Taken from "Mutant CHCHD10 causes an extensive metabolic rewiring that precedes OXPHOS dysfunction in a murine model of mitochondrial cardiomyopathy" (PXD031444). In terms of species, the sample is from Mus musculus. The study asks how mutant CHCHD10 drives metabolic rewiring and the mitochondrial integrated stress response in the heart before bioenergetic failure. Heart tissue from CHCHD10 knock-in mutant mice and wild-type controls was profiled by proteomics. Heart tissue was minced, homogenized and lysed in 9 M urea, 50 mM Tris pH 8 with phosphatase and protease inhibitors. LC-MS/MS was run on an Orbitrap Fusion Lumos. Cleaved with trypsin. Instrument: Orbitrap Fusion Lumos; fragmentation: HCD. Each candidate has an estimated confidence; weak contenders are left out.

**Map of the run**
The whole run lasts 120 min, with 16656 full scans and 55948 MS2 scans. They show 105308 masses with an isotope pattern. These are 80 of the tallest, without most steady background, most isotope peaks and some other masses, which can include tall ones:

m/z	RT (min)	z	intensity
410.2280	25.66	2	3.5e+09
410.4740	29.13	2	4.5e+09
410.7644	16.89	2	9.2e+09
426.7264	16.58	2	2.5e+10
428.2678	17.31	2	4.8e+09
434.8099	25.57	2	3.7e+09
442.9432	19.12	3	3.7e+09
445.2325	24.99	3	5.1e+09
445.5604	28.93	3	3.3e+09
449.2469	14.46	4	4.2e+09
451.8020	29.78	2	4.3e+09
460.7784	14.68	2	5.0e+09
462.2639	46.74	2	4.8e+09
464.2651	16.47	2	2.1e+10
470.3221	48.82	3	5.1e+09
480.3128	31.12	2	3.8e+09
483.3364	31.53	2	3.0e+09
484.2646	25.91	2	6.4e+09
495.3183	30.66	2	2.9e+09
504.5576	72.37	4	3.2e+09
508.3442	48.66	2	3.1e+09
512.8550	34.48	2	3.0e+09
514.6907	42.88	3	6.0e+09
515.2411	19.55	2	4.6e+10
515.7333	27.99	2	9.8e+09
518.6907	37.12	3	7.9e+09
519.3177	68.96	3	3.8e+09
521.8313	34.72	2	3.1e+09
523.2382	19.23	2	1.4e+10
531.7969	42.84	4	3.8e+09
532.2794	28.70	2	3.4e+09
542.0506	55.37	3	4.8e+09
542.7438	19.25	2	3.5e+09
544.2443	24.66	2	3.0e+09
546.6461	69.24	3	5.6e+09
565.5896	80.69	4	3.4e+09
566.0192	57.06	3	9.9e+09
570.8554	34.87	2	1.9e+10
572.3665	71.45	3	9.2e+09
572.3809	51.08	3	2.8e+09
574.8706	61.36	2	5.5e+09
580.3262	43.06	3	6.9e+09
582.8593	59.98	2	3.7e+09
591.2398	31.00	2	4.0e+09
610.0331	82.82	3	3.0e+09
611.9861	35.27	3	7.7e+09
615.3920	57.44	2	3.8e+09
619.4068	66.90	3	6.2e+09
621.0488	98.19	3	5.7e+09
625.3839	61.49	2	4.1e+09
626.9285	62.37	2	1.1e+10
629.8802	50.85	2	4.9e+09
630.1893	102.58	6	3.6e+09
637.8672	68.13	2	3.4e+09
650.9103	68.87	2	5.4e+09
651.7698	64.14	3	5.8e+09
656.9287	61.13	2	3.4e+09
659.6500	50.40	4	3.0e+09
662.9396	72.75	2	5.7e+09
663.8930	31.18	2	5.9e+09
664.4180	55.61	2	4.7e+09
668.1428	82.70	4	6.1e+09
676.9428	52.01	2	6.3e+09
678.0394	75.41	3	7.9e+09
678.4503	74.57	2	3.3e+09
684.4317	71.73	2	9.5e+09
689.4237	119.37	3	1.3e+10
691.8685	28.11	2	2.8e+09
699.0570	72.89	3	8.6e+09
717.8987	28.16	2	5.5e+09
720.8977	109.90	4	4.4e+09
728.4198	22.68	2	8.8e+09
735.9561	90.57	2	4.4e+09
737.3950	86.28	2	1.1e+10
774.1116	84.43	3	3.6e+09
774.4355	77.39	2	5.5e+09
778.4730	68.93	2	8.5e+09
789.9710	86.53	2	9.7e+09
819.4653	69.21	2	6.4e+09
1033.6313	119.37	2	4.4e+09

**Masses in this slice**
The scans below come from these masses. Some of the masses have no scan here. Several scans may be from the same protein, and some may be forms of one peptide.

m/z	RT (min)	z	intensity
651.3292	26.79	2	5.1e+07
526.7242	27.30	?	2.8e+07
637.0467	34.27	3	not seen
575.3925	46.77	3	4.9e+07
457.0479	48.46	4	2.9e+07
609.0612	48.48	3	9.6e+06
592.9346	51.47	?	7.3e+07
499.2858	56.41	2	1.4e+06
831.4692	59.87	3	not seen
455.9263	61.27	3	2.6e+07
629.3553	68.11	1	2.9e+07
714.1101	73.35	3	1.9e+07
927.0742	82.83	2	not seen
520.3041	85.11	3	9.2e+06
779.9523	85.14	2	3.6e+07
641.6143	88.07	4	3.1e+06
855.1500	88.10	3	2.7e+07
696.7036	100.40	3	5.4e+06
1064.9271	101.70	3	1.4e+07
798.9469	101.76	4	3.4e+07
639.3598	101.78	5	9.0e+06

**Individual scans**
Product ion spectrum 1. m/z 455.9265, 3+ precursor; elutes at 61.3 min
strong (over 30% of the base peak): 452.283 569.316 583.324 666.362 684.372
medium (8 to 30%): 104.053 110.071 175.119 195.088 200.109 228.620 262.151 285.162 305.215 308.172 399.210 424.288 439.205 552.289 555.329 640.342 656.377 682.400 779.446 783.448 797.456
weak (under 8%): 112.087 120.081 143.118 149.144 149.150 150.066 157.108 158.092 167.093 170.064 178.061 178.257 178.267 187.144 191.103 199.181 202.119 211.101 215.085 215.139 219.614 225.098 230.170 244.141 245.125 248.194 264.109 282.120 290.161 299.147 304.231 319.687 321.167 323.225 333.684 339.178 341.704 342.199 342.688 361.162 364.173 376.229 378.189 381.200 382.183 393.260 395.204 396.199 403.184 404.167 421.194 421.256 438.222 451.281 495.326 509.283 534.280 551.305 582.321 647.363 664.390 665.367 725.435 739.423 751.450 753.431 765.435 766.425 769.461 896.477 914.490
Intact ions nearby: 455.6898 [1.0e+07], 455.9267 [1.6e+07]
Peptide: [TMTpro]-FMTLLGHSR
Confidence: firm
Assignments:
- b1, 452.283
- y5, 569.316
- b2, 583.324
- b3, 684.372
- b3-H2O, 666.362
- int GH, 195.088
- y6, 682.400
- y1, 175.119
- a1, 424.288
- y2, 262.151
- imm(H), 110.071
- b4, 797.456
- imm(M), 104.053
- y3, 399.210
- cleaved tag, 305.215
- y7, 783.448
- y3++, 200.109
- y4-NH3, 439.205
- y4++, 228.620
- a3, 656.377
- int LGH, 308.172
- a2, 555.329
- y5++, 285.162
- y5-NH3, 552.289
- b4-H2O, 779.446
- int TL-CO, 187.144
- y3-NH3, 382.183
- int GH-CO, 167.093
- a4, 769.461
- int GHS, 282.120
- imm(F), 120.081
- y4-H2O, 438.222
- y5-H2O, 551.305
- int HS, 225.098
- y2-NH3, 245.125
- y8, 914.490
- int GHS-H2O, 264.109
- y6-NH3, 665.367
- y1-NH3, 158.092
- int LGHS, 395.204
- imm(R-NH3), 112.087
- y3-H2O++, 191.103
- int TL, 215.139
- y4-H2O++, 219.614
- y2-H2O, 244.141
- y6++, 341.704
- y6-H2O, 664.390
- y7-H2O, 765.435
- y3-H2O, 381.200
- y7-NH3, 766.425
- int LLGH, 421.256
- y1-H2O, 157.108
- y8-H2O, 896.477

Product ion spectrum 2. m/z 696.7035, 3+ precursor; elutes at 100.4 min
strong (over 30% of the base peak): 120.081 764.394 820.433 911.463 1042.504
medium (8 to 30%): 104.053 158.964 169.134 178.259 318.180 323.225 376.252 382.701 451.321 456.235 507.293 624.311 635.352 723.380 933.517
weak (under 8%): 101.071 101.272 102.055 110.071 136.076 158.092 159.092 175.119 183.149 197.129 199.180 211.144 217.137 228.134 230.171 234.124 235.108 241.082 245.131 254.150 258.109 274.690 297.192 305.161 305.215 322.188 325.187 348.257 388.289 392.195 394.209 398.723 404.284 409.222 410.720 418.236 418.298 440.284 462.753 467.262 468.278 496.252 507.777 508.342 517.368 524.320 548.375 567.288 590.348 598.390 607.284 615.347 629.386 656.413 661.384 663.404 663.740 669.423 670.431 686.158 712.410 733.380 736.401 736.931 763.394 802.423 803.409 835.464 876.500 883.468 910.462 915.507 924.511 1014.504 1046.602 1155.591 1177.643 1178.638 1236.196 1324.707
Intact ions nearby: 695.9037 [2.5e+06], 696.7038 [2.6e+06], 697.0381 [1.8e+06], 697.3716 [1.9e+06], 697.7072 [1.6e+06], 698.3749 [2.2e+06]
Peptide: [TMTpro]-AMQEFMILPVGASSFR
Confidence: firm
Assignments:
- y8, 820.433
- b4, 764.394
- imm(F), 120.081
- b5, 911.463
- b6, 1042.504
- y6, 624.311
- y9, 933.517
- b3, 635.352
- b2, 507.293
- int PV-CO, 169.134
- imm(M), 104.053
- b1, 376.252
- y7, 723.380
- y1, 175.119
- y10, 1046.602
- y8-H2O, 802.423
- b7, 1155.591
- y8++, 410.720
- cleaved tag, 305.215
- y8-NH3, 803.409
- a5, 883.468
- a6, 1014.504
- int PV, 197.129
- int PVG, 254.150
- y11 isotope, 1178.638
- a4, 736.401
- imm(E), 102.055
- int QE, 258.109
- y4, 496.252
- int PVGA, 325.187
- y11, 1177.643
- int MI-CO, 217.137
- y1-NH3, 158.092
- y5, 567.288
- imm(Q), 101.071
- int LP-CO, 183.149
- int LP, 211.144
- y6-NH3, 607.284
- y2-NH3, 305.161
- y9-H2O, 915.507
- y3, 409.222
- int VGA, 228.134
- a1, 348.257
- int MI, 245.131
- y3-NH3, 392.195
- y2, 322.188
- y12, 1324.707
- y9++, 467.262
- int SF, 235.108

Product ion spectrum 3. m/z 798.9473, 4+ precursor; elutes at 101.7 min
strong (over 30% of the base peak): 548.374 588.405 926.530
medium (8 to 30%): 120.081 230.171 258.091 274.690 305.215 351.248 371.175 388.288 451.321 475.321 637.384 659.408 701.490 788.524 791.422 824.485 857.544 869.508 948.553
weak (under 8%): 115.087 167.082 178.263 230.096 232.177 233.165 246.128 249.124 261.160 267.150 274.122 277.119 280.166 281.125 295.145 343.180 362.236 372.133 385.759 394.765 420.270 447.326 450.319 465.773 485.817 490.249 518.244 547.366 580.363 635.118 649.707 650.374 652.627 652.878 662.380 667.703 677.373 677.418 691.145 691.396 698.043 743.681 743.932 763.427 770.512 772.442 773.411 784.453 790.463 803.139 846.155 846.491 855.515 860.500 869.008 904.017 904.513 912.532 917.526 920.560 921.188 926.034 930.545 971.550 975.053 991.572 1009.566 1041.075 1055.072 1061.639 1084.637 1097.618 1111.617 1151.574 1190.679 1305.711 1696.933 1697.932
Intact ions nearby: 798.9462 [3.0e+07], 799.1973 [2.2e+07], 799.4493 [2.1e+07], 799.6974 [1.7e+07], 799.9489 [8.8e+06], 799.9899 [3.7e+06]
Peptide: [TMTpro]-GLLLSC[Carbamidomethyl]IEDK[TMTpro]NPC[Carbamidomethyl]IFFEPK[TMTpro]
Confidence: firm
Assignments:
- y2, 548.374
- b11++, 926.530
- b3, 588.405
- y1, 451.321
- b4, 701.490
- imm(F), 120.081
- b10++, 869.508
- y2++, 274.690
- int PC[Carbamidomethyl], 258.091
- cleaved tag, 305.215
- b2, 475.321
- b6, 948.553
- y4, 824.485
- y3-H2O, 659.408
- b5, 788.524
- int PC[Carbamidomethyl]I, 371.175
- int EDK[TMTpro]N, 791.422
- int FF-CO, 267.150
- y3, 677.418
- y5, 971.550
- b5-H2O, 770.512
- b9, 1305.711
- b13++, 1055.072
- int DK[TMTpro]N, 662.380
- int PC[Carbamidomethyl]-CO, 230.096
- b8, 1190.679
- b11-H2O++, 917.526
- int FF, 295.145
- b1, 362.236
- b6-H2O, 930.545
- int C[Carbamidomethyl]I-CO, 246.128
- int PC[Carbamidomethyl]IF, 518.244
- b7, 1061.639
- int FE, 277.119
- int NPC[Carbamidomethyl], 372.133
- b14++, 1111.617
- int C[Carbamidomethyl]I, 274.122
- int FE-CO, 249.124
- a6, 920.560
- y6, 1084.637
- a2, 447.326
- b12++, 975.053
- int IF-CO, 233.165
- int IF, 261.160
- b10-H2O++, 860.500
- int IEDK[TMTpro], 790.463

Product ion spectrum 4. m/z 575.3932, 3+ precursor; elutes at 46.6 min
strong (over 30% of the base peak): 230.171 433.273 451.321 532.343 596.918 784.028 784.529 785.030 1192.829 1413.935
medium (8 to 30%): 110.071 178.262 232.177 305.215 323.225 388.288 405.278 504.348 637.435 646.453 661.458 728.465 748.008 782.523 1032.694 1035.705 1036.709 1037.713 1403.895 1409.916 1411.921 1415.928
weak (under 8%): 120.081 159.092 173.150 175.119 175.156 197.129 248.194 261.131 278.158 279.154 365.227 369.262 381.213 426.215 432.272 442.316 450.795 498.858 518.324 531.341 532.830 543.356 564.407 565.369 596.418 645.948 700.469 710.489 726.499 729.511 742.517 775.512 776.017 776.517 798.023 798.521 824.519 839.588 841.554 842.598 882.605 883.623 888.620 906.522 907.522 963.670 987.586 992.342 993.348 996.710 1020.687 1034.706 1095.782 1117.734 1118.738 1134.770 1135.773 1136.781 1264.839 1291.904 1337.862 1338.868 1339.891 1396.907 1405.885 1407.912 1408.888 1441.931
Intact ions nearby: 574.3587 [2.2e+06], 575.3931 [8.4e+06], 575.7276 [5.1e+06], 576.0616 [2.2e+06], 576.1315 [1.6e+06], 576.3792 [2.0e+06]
Peptide: [TMTpro]-QVPVLK[TMTpro]K[TMTpro]
Confidence: firm
Assignments:
- b1, 433.273
- y5++, 596.918
- b2, 532.343
- y1, 451.321
- y5, 1192.829
- cleaved tag, 305.215
- y6++, 646.453
- a2, 504.348
- b4, 728.465
- b6++, 637.435
- a1, 405.278
- y3, 996.710
- b5, 841.554
- y2, 883.623
- y3++, 498.858
- int PVLK[TMTpro], 742.517
- b5-NH3, 824.519
- y6, 1291.904
- a4, 700.469
- y2++, 442.316
- y4, 1095.782

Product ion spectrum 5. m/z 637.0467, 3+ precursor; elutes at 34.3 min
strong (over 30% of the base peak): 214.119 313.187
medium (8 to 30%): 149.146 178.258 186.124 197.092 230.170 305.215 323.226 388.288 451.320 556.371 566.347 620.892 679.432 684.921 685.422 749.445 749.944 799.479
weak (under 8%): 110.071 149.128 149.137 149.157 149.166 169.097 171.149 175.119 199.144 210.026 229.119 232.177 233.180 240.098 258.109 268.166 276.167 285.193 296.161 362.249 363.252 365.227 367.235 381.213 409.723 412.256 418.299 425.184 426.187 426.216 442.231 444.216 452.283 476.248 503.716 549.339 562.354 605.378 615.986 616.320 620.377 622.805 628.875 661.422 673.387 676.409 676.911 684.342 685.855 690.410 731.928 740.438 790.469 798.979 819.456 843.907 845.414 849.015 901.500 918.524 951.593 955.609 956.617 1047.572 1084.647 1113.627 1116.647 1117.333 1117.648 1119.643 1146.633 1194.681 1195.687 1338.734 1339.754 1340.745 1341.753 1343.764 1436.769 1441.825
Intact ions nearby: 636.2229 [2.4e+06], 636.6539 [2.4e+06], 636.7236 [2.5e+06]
Peptide: VNVVEQEK[TMTpro]IDK[TMTpro]
Confidence: firm
Assignments:
- b2, 214.119
- b3, 313.187
- y1, 451.320
- y2, 566.347
- cleaved tag, 305.215
- y3, 679.432
- y7++ isotope, 749.944
- a2, 186.124
- y8++ isotope, 799.479
- y4++, 556.371
- y7++, 749.445
- y6++ isotope, 685.422
- b2-NH3, 197.092
- y5++, 620.892
- y6++, 684.921
- int EQEK[TMTpro], 819.456
- int EK[TMTpro], 562.354
- y8++, 798.979
- y7-H2O++, 740.438
- int EQ-H2O, 240.098
- y6-NH3++ isotope, 676.911
- int VV-CO, 171.149
- int VE, 229.119
- y6-NH3++, 676.409
- int QEK[TMTpro], 690.410
- int NVVE, 442.231
- int EQ, 258.109
- y8-NH3++, 790.469
- int VV, 199.144
- b4, 412.256
- a3, 285.193
- y3-H2O, 661.422
- b3-NH3, 296.161

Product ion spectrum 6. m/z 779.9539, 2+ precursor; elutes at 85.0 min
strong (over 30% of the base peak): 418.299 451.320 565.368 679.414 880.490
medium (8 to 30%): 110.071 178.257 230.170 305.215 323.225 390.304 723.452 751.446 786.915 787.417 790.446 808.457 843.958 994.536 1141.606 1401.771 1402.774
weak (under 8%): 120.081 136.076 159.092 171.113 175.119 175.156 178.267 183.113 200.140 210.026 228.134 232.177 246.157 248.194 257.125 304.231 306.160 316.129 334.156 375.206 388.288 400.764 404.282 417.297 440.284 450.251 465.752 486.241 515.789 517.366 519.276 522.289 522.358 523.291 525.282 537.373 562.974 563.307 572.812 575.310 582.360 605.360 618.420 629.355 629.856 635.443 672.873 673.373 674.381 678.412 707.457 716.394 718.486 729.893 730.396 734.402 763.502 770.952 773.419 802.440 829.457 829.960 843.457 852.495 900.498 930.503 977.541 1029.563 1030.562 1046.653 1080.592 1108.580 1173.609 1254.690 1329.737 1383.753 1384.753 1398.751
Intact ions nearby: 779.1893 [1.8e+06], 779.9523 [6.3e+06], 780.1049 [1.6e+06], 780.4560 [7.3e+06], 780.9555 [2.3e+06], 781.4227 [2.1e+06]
Peptide: [TMTpro]-LFWEPMK[TMTpro]
Confidence: firm
Assignments:
- y3, 679.414
- b1, 418.299
- b4, 880.490
- b2, 565.368
- y1, 451.320
- cleaved tag, 305.215
- a1, 390.304
- b3, 751.446
- y4, 808.457
- y6, 1141.606
- y4-H2O, 790.446
- a3, 723.452
- y5, 994.536
- a4, 852.495
- a2, 537.373
- imm(F), 120.081
- y2, 582.360
- b6, 1108.580
- int FW, 334.156
- b5, 977.541
- imm(W), 159.092
- parent-H2O++, 770.952
- a6, 1080.592
- int WE, 316.129
- int FW-CO, 306.160

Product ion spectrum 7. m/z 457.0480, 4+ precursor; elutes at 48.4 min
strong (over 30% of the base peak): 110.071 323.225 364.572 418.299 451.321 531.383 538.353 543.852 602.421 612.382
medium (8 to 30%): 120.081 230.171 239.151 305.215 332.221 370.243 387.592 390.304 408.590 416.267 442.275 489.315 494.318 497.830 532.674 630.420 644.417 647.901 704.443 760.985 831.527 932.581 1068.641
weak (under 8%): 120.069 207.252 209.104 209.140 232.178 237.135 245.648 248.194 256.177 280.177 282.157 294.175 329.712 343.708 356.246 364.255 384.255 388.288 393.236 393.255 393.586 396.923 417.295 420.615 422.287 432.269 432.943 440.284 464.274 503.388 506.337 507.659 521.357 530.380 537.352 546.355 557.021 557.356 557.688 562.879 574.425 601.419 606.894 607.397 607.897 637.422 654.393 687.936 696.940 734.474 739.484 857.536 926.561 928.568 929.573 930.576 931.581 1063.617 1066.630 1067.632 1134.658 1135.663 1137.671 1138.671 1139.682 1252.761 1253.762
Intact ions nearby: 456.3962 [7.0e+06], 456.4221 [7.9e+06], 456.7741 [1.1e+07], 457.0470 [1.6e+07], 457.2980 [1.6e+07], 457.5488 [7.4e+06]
Peptide: [TMTpro]-LLAHVRPPVSK[TMTpro]
Confidence: firm
Assignments:
- b1, 418.299
- imm(H), 110.071
- b2, 531.383
- y7++, 543.852
- b3, 602.421
- y2, 538.353
- b7+++, 364.572
- y8++, 612.382
- y1, 451.321
- cleaved tag, 305.215
- b6-NH3++, 489.315
- y9++, 647.901
- y8+++, 408.590
- a1, 390.304
- y5, 831.527
- b4++, 370.243
- b6+++, 332.221
- y10++, 704.443
- b6++, 497.830
- y6++, 494.318
- y5++, 416.267
- b9++, 644.417
- int AH, 209.104
- b7++, 546.355
- int HV, 237.135
- a2, 503.388
- b8+++, 396.923
- int VR, 256.177
- y3, 637.422
- y9+++, 432.269
- int HV-CO, 209.140
- y4, 734.474
- a3, 574.425
- int AHVR, 464.274
- int HVR, 393.236
- b10++, 687.936
- b7-H2O++, 537.352
- b4, 739.484

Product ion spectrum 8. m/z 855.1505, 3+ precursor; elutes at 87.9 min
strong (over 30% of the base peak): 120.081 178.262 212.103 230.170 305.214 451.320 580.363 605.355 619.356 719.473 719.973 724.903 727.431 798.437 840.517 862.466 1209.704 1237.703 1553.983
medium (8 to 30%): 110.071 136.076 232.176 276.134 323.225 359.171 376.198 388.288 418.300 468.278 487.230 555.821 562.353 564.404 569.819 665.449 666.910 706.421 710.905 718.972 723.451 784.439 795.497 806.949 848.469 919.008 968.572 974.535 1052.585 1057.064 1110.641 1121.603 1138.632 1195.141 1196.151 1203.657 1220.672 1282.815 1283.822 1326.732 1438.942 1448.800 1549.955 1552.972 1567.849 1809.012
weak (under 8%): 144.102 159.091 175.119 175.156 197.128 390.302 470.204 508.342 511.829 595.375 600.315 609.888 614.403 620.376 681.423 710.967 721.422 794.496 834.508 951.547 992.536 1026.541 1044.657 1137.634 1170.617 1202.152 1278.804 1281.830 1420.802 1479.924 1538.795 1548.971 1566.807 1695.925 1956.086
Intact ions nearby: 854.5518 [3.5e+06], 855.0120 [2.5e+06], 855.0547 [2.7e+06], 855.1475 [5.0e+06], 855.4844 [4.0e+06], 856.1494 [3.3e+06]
Peptide: [TMTpro]-YVRPGGGFVPNFQLFEK[TMTpro]
Confidence: firm
Assignments:
- y1, 451.320
- a9, 1209.704
- y3, 727.431
- b11++, 724.903
- b13++, 862.466
- y2, 580.363
- cleaved tag, 305.214
- b9, 1237.703
- imm(F), 120.081
- int PN, 212.103
- y4, 840.517
- b12++, 798.437
- b9++, 619.356
- a8, 1110.641
- b3-NH3, 706.421
- int PNF, 359.171
- b8, 1138.632
- b11, 1448.800
- imm(Y), 136.076
- b8++, 569.819
- b14++, 919.008
- b3, 723.451
- b9-NH3, 1220.672
- y2-H2O, 562.353
- int FQ, 276.134
- int PNFQ, 487.230
- b1, 468.278
- b8-NH3, 1121.603
- b7-NH3, 974.535
- y5, 968.572
- b16++, 1057.064
- y8, 1326.732
- int PNFQL, 600.315
- y5-NH3, 951.547
- a11, 1420.802
- b15++, 992.536
- int VP, 197.128

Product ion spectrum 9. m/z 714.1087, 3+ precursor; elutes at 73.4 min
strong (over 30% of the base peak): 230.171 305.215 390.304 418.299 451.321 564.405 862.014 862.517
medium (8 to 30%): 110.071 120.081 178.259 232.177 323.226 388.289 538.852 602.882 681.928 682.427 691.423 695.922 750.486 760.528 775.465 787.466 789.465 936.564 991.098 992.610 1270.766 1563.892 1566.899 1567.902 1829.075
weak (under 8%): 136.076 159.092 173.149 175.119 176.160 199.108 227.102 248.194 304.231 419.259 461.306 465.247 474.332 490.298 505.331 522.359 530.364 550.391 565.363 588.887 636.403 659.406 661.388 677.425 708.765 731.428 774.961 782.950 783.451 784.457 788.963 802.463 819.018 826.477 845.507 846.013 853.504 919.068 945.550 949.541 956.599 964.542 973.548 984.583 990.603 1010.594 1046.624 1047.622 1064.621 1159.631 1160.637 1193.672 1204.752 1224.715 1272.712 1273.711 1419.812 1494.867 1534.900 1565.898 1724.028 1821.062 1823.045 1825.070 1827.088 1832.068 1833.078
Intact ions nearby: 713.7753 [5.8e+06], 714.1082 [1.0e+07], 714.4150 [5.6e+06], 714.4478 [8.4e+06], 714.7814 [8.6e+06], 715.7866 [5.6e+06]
Peptide: [TMTpro]-IPK[TMTpro]EQWWLK[TMTpro]
Confidence: firm
Assignments:
- b1, 418.299
- y1, 451.321
- cleaved tag, 305.215
- y8++ isotope, 862.517
- a1, 390.304
- y2, 564.405
- y8++, 862.014
- y3, 750.486
- b5++, 602.882
- b6++, 695.922
- y4, 936.564
- int PK[TMTpro]EQ, 787.466
- b4++, 538.852
- b7++ isotope, 789.465
- imm(W), 159.092
- int PK[TMTpro]EQWW isotope, 1160.637
- b7++, 788.963
- int PK[TMTpro]EQW, 973.548
- int PK[TMTpro]EQWW, 1159.631
- int PK[TMTpro]E, 659.406
- b3++, 474.332
- b8++ isotope, 846.013
- y5, 1064.621
- y8-NH3++, 853.504
- b8++, 845.507
- y6, 1193.672
- b5, 1204.752

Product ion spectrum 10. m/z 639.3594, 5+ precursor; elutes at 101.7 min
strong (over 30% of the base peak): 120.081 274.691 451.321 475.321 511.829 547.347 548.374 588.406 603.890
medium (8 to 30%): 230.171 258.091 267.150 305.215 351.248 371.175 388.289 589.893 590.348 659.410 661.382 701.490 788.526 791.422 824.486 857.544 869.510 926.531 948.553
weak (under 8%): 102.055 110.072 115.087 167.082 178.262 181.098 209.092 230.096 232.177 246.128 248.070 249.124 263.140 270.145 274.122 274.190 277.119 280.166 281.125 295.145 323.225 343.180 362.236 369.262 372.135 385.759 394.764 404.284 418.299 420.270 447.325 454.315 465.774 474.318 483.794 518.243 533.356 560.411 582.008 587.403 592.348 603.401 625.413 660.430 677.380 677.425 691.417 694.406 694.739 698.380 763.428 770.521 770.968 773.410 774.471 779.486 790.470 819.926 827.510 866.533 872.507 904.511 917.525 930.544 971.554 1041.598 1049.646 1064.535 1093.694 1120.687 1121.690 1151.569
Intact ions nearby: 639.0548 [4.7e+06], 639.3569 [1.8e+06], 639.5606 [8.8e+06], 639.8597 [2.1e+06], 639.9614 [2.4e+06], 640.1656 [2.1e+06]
Same neutral mass as scan 3, at another charge and at about the same time. The peaks in common include that scan's b6, b10++, b11++, y1, y2, y2++, y4 and y5.
Peptide: [TMTpro]-GLLLSC[Carbamidomethyl]IEDK[TMTpro]NPC[Carbamidomethyl]IFFEPK[TMTpro]
Confidence: firm
Assignments:
- y2, 548.374
- b3, 588.406
- y2++, 274.691
- y1, 451.321
- imm(F), 120.081
- b2, 475.321
- b4, 701.490
- int PC[Carbamidomethyl], 258.091
- b11++, 926.531
- cleaved tag, 305.215
- int EDK[TMTpro]N, 791.422
- b6, 948.553
- b10++, 869.510
- y3-H2O, 659.410
- int PC[Carbamidomethyl]I, 371.175
- b5, 788.526
- y4, 824.486
- int FF-CO, 267.150
- int PC[Carbamidomethyl]-CO, 230.096
- int EDK[TMTpro], 677.380
- b1, 362.236
- y5, 971.554
- a2, 447.325
- int C[Carbamidomethyl]I-CO, 246.128
- int FE, 277.119
- int SC[Carbamidomethyl], 248.070
- a3, 560.411
- int FF, 295.145
- b6-H2O, 930.544
- imm(E), 102.055
- int PC[Carbamidomethyl]IF, 518.243
- int C[Carbamidomethyl]I, 274.122
- b11-H2O++, 917.525
- int FE-CO, 249.124
- int NPC[Carbamidomethyl], 372.135
- int IEDK[TMTpro], 790.470

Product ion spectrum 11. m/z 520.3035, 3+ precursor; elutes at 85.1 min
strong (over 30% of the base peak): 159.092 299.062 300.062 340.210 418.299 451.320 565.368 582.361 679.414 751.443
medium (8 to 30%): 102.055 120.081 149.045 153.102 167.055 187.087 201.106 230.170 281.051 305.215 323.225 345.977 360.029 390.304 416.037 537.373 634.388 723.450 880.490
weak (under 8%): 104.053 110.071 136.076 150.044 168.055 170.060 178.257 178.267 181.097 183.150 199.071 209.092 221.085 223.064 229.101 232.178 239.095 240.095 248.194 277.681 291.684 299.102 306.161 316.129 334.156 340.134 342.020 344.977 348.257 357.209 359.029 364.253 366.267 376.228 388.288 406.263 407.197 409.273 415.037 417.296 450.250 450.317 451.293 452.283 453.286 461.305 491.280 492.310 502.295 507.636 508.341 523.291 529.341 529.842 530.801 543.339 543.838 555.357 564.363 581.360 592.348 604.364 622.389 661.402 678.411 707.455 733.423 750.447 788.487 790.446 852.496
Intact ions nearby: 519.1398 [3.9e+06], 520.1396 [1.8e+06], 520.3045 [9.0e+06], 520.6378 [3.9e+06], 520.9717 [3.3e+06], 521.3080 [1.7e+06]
Same neutral mass as scan 6, at another charge and at about the same time. Shared peaks include that scan's b1, b2, b3, b4, y1, y2 and y3.
Peptide: [TMTpro]-LFWEPMK[TMTpro]
Confidence: firm
Assignments:
- b2, 565.368
- y1, 451.320
- y3, 679.414
- b1, 418.299
- y2, 582.361
- imm(W), 159.092
- b3, 751.443
- y3++, 340.210
- b4, 880.490
- a3, 723.450
- int PM-CO, 201.106
- cleaved tag, 305.215
- a1, 390.304
- imm(E), 102.055
- imm(F), 120.081
- a2, 537.373
- a4, 852.496
- y4-H2O, 790.446
- int PM, 229.101
- int FW, 334.156
- imm(M), 104.053
- int WE, 316.129
- int FW-CO, 306.161
- y3-H2O, 661.402
- y2++, 291.684

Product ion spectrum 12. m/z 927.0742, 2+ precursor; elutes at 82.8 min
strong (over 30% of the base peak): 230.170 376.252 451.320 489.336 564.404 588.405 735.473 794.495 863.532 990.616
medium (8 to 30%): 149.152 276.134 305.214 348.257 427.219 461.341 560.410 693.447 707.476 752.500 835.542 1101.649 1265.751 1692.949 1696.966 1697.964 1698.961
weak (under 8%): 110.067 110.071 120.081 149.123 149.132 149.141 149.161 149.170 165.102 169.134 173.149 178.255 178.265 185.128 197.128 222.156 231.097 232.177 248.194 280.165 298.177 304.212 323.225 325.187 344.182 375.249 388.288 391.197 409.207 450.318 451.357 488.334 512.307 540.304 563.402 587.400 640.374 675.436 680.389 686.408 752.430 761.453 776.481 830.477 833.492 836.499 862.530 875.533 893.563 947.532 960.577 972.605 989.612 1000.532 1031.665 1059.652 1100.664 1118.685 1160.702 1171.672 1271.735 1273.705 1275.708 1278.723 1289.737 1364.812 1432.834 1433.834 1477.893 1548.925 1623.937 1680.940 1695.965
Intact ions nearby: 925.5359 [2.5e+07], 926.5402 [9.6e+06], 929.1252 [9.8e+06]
Peptide: [TMTpro]-ALVFQPVTELK[TMTpro]
Confidence: firm
Assignments:
- b2, 489.336
- b1, 376.252
- b3, 588.405
- y6, 990.616
- b5, 863.532
- y1, 451.320
- b4, 735.473
- y4, 794.495
- y2, 564.404
- cleaved tag, 305.214
- a1, 348.257
- y3, 693.447
- a2, 461.341
- a3, 560.410
- y7-NH3, 1101.649
- y8, 1265.751
- int PVTE, 427.219
- a5, 835.542
- a4, 707.476
- int FQ, 276.134
- b7, 1059.652
- imm(F), 120.081
- int PV-CO, 169.134
- y7-H2O, 1100.664
- y6-H2O, 972.605
- y7, 1118.685
- int PVT, 298.177
- y5, 893.563
- b9, 1289.737
- int PVT-H2O, 280.165
- int PV, 197.128
- b8, 1160.702
- int PVTEL, 540.304
- b9-H2O, 1271.735
- y10, 1477.893
- y3-H2O, 675.436
- int TE, 231.097
- a7, 1031.665
- y4-H2O, 776.481
- y9, 1364.812
- b6, 960.577
- int TEL, 344.182
- int QPV, 325.187

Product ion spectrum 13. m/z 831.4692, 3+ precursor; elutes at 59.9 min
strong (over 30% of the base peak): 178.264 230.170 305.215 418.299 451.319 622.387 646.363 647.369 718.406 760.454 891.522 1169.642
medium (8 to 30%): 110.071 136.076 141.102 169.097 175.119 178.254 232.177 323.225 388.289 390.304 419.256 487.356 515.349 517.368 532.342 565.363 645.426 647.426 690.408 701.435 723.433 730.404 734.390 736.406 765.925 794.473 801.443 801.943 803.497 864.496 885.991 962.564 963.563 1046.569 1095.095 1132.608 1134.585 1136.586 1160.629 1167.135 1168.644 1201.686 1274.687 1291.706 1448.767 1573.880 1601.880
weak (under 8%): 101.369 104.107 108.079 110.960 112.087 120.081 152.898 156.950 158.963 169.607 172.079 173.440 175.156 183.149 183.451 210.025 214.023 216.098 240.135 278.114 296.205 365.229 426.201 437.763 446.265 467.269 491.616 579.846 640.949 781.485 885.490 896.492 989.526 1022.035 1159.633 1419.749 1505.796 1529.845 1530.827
Peptide: [TMTpro]-PIWYVGRDPAAAPATGNK[TMTpro]
Confidence: firm
Assignments:
- cleaved tag, 305.215
- y6, 891.522
- y1, 451.319
- b8++, 646.363
- y3, 622.387
- b2, 515.349
- y4, 723.433
- b4, 864.496
- b11++, 765.925
- b12++ isotope, 801.943
- b8, 1291.706
- y2, 565.363
- y10, 1201.686
- b3, 701.435
- b5, 963.563
- a2, 487.356
- a12, 1573.880
- b12++, 801.443
- imm(Y), 136.076
- y5, 794.473
- b12, 1601.880
- b10++, 730.404
- b8-NH3, 1274.687
- b14++ isotope, 885.991
- y7, 962.564
- y13, 1529.845
- y6++, 446.265
- b14++, 885.490
- y16++, 989.526
- y15++, 896.492
- int PAA, 240.135
- b11, 1530.827
- b7-H2O++, 579.846
- imm(R-NH3), 112.087

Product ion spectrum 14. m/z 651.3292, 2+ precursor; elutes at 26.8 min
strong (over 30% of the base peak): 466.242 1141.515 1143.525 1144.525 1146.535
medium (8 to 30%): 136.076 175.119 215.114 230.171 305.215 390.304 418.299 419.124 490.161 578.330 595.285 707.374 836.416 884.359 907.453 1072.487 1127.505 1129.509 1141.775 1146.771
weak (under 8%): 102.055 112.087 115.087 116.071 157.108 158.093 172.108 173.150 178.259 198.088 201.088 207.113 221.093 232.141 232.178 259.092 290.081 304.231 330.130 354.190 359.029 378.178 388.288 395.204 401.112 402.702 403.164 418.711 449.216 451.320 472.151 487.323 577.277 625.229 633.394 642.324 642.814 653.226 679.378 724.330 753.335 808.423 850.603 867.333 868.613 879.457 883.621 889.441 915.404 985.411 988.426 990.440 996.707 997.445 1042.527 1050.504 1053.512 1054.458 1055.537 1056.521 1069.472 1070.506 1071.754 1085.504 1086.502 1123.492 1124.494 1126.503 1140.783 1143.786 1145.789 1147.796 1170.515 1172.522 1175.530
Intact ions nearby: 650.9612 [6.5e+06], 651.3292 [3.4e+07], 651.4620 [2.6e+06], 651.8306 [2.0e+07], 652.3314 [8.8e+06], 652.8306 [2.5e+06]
Peptide: [TMTpro]-IC[Carbamidomethyl]EEAYGR
Confidence: firm
Assignments:
- y4, 466.242
- b5, 907.453
- b4, 836.416
- y7, 884.359
- y5, 595.285
- y1, 175.119
- b1, 418.299
- imm(Y), 136.076
- b3, 707.374
- int C[Carbamidomethyl]EE, 419.124
- cleaved tag, 305.215
- int C[Carbamidomethyl]EEA, 490.161
- y2-NH3, 215.114
- b2, 578.330
- a1, 390.304
- y3-NH3, 378.178
- y1-NH3, 158.093
- y3, 395.204
- y6, 724.330
- y2, 232.141
- a4, 808.423
- imm(R-NH3), 112.087
- a5, 879.457
- y7-NH3, 867.333
- a3, 679.378
- y5-H2O, 577.277
- imm(E), 102.055
- parent-H2O++, 642.324
- int C[Carbamidomethyl]EE-H2O, 401.112
- parent-NH3++, 642.814
- int EEA, 330.130
- y4-NH3, 449.216
- y1-H2O, 157.108
- b5-H2O, 889.441

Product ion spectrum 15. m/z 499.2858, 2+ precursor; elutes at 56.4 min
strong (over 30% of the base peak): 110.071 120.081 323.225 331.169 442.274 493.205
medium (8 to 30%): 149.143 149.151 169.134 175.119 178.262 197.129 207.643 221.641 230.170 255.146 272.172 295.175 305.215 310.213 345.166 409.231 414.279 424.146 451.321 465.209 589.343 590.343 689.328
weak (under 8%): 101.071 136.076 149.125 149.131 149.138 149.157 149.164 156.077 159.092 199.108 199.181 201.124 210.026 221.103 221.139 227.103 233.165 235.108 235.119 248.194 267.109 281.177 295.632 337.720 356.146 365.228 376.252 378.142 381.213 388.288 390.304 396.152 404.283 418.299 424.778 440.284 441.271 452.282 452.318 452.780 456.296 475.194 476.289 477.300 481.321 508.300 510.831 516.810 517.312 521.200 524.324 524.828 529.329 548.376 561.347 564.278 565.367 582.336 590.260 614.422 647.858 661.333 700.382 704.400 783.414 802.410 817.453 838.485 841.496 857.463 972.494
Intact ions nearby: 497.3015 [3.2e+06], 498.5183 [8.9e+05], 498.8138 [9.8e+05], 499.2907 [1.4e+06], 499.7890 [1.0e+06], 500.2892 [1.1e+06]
Peptide: none found

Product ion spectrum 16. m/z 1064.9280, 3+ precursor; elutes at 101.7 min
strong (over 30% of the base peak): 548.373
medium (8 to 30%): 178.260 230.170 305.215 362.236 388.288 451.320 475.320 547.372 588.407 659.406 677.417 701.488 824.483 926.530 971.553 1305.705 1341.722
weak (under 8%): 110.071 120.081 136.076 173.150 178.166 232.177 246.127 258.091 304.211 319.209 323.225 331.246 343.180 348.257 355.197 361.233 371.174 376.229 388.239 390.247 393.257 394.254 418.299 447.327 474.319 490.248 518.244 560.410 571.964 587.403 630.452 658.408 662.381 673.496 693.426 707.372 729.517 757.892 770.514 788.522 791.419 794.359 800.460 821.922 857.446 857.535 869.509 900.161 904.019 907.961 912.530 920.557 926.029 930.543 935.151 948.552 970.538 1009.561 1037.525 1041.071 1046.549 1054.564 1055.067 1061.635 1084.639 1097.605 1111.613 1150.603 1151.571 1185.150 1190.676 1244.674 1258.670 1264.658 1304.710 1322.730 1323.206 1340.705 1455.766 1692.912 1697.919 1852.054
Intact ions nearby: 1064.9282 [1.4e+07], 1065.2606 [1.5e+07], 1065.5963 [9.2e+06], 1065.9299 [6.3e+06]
The same neutral mass as scan 10, at another charge and at about the same time. Shared peaks include that scan's b5, b6, b10++, b11++, y1, y2, y4 and y5.
Peptide: [TMTpro]-GLLLSC[Carbamidomethyl]IEDK[TMTpro]NPC[Carbamidomethyl]IFFEPK[TMTpro]
Confidence: firm
Assignments:
- y2, 548.373
- b3, 588.407
- b11++, 926.530
- b2, 475.320
- b4, 701.488
- y1, 451.320
- cleaved tag, 305.215
- y5, 971.553
- b1, 362.236
- y4, 824.483
- b9, 1305.705
- y3, 677.417
- y8, 1341.722
- y3-H2O, 659.406
- b5, 788.522
- int PC[Carbamidomethyl], 258.091
- b8, 1190.676
- a2, 447.327
- int PC[Carbamidomethyl]I, 371.174
- b6, 948.552
- b13++, 1055.067
- b10++, 869.509
- b15++, 1185.150
- b14++, 1111.613
- a3, 560.410
- b7, 1061.635
- a6, 920.557
- y7, 1244.674
- b11, 1852.054
- y6, 1084.639
- int PC[Carbamidomethyl]IF, 518.244
- b6-H2O, 930.543
- int EDK[TMTpro]N, 791.419
- int PC[Carbamidomethyl]IFFE, 794.359
- imm(F), 120.081
- a4, 673.496
- b5-H2O, 770.514
- int DK[TMTpro]N, 662.381
- b13-NH3++, 1046.549
- b17++, 1323.206
- y9, 1455.766

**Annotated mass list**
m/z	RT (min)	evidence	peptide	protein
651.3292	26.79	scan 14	[TMTpro]-IC[Carbamidomethyl]EEAYGR	Ogdhl
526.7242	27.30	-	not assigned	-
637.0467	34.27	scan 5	VNVVEQEK[TMTpro]IDK[TMTpro]	Eno1
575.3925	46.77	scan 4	[TMTpro]-QVPVLK[TMTpro]K[TMTpro]	Ogdhl
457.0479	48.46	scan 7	[TMTpro]-LLAHVRPPVSK[TMTpro]	Pfkm
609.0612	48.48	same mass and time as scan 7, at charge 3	[TMTpro]-LLAHVRPPVSK[TMTpro]	Pfkm
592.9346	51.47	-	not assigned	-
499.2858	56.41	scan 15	not assigned	-
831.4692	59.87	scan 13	[TMTpro]-PIWYVGRDPAAAPATGNK[TMTpro]	Ogdhl
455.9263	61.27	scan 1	[TMTpro]-FMTLLGHSR	Ogdhl
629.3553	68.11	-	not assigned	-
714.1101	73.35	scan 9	[TMTpro]-IPK[TMTpro]EQWWLK[TMTpro]	Pfkm (or a close relative)
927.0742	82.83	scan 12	[TMTpro]-ALVFQPVTELK[TMTpro]	Pfkm
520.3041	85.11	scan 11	[TMTpro]-LFWEPMK[TMTpro]	Gpx3
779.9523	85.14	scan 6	[TMTpro]-LFWEPMK[TMTpro]	Gpx3
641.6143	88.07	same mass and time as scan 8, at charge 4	[TMTpro]-YVRPGGGFVPNFQLFEK[TMTpro]	Gpx3
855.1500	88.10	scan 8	[TMTpro]-YVRPGGGFVPNFQLFEK[TMTpro]	Gpx3
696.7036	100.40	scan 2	[TMTpro]-AMQEFMILPVGASSFR	Eno1
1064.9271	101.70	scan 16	[TMTpro]-GLLLSC[Carbamidomethyl]IEDK[TMTpro]NPC[Carbamidomethyl]IFFEPK[TMTpro]	Bckdhb
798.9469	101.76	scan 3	[TMTpro]-GLLLSC[Carbamidomethyl]IEDK[TMTpro]NPC[Carbamidomethyl]IFFEPK[TMTpro]	Bckdhb
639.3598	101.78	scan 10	[TMTpro]-GLLLSC[Carbamidomethyl]IEDK[TMTpro]NPC[Carbamidomethyl]IFFEPK[TMTpro]	Bckdhb

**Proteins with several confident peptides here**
- Scans 1, 4, 13 and 14: 4 peptides of 2-oxoglutarate dehydrogenase-like, mitochondrial (Ogdhl, E9Q7L0). These scans cover residues 539-545, 571-578 and 978-1004 of its 1029 residues.
- Scans 2 and 5: 2 peptides of Alpha-enolase (Eno1, P17182). These scans cover residues 82-92 and 164-179 of its 434 residues.
- Scans 6, 8 and 11: 2 peptides of Glutathione peroxidase 3 (Gpx3, P46412). These scans cover residues 121-137 and 169-175 of its 226 residues.
- Scans 7, 9 and 12: 3 peptides of ATP-dependent 6-phosphofructokinase, muscle type (Pfkm, P47857). These scans cover residues 387-397, 717-727 and 736-744 of its 780 residues. 1 of the peptides could also come from a close relative.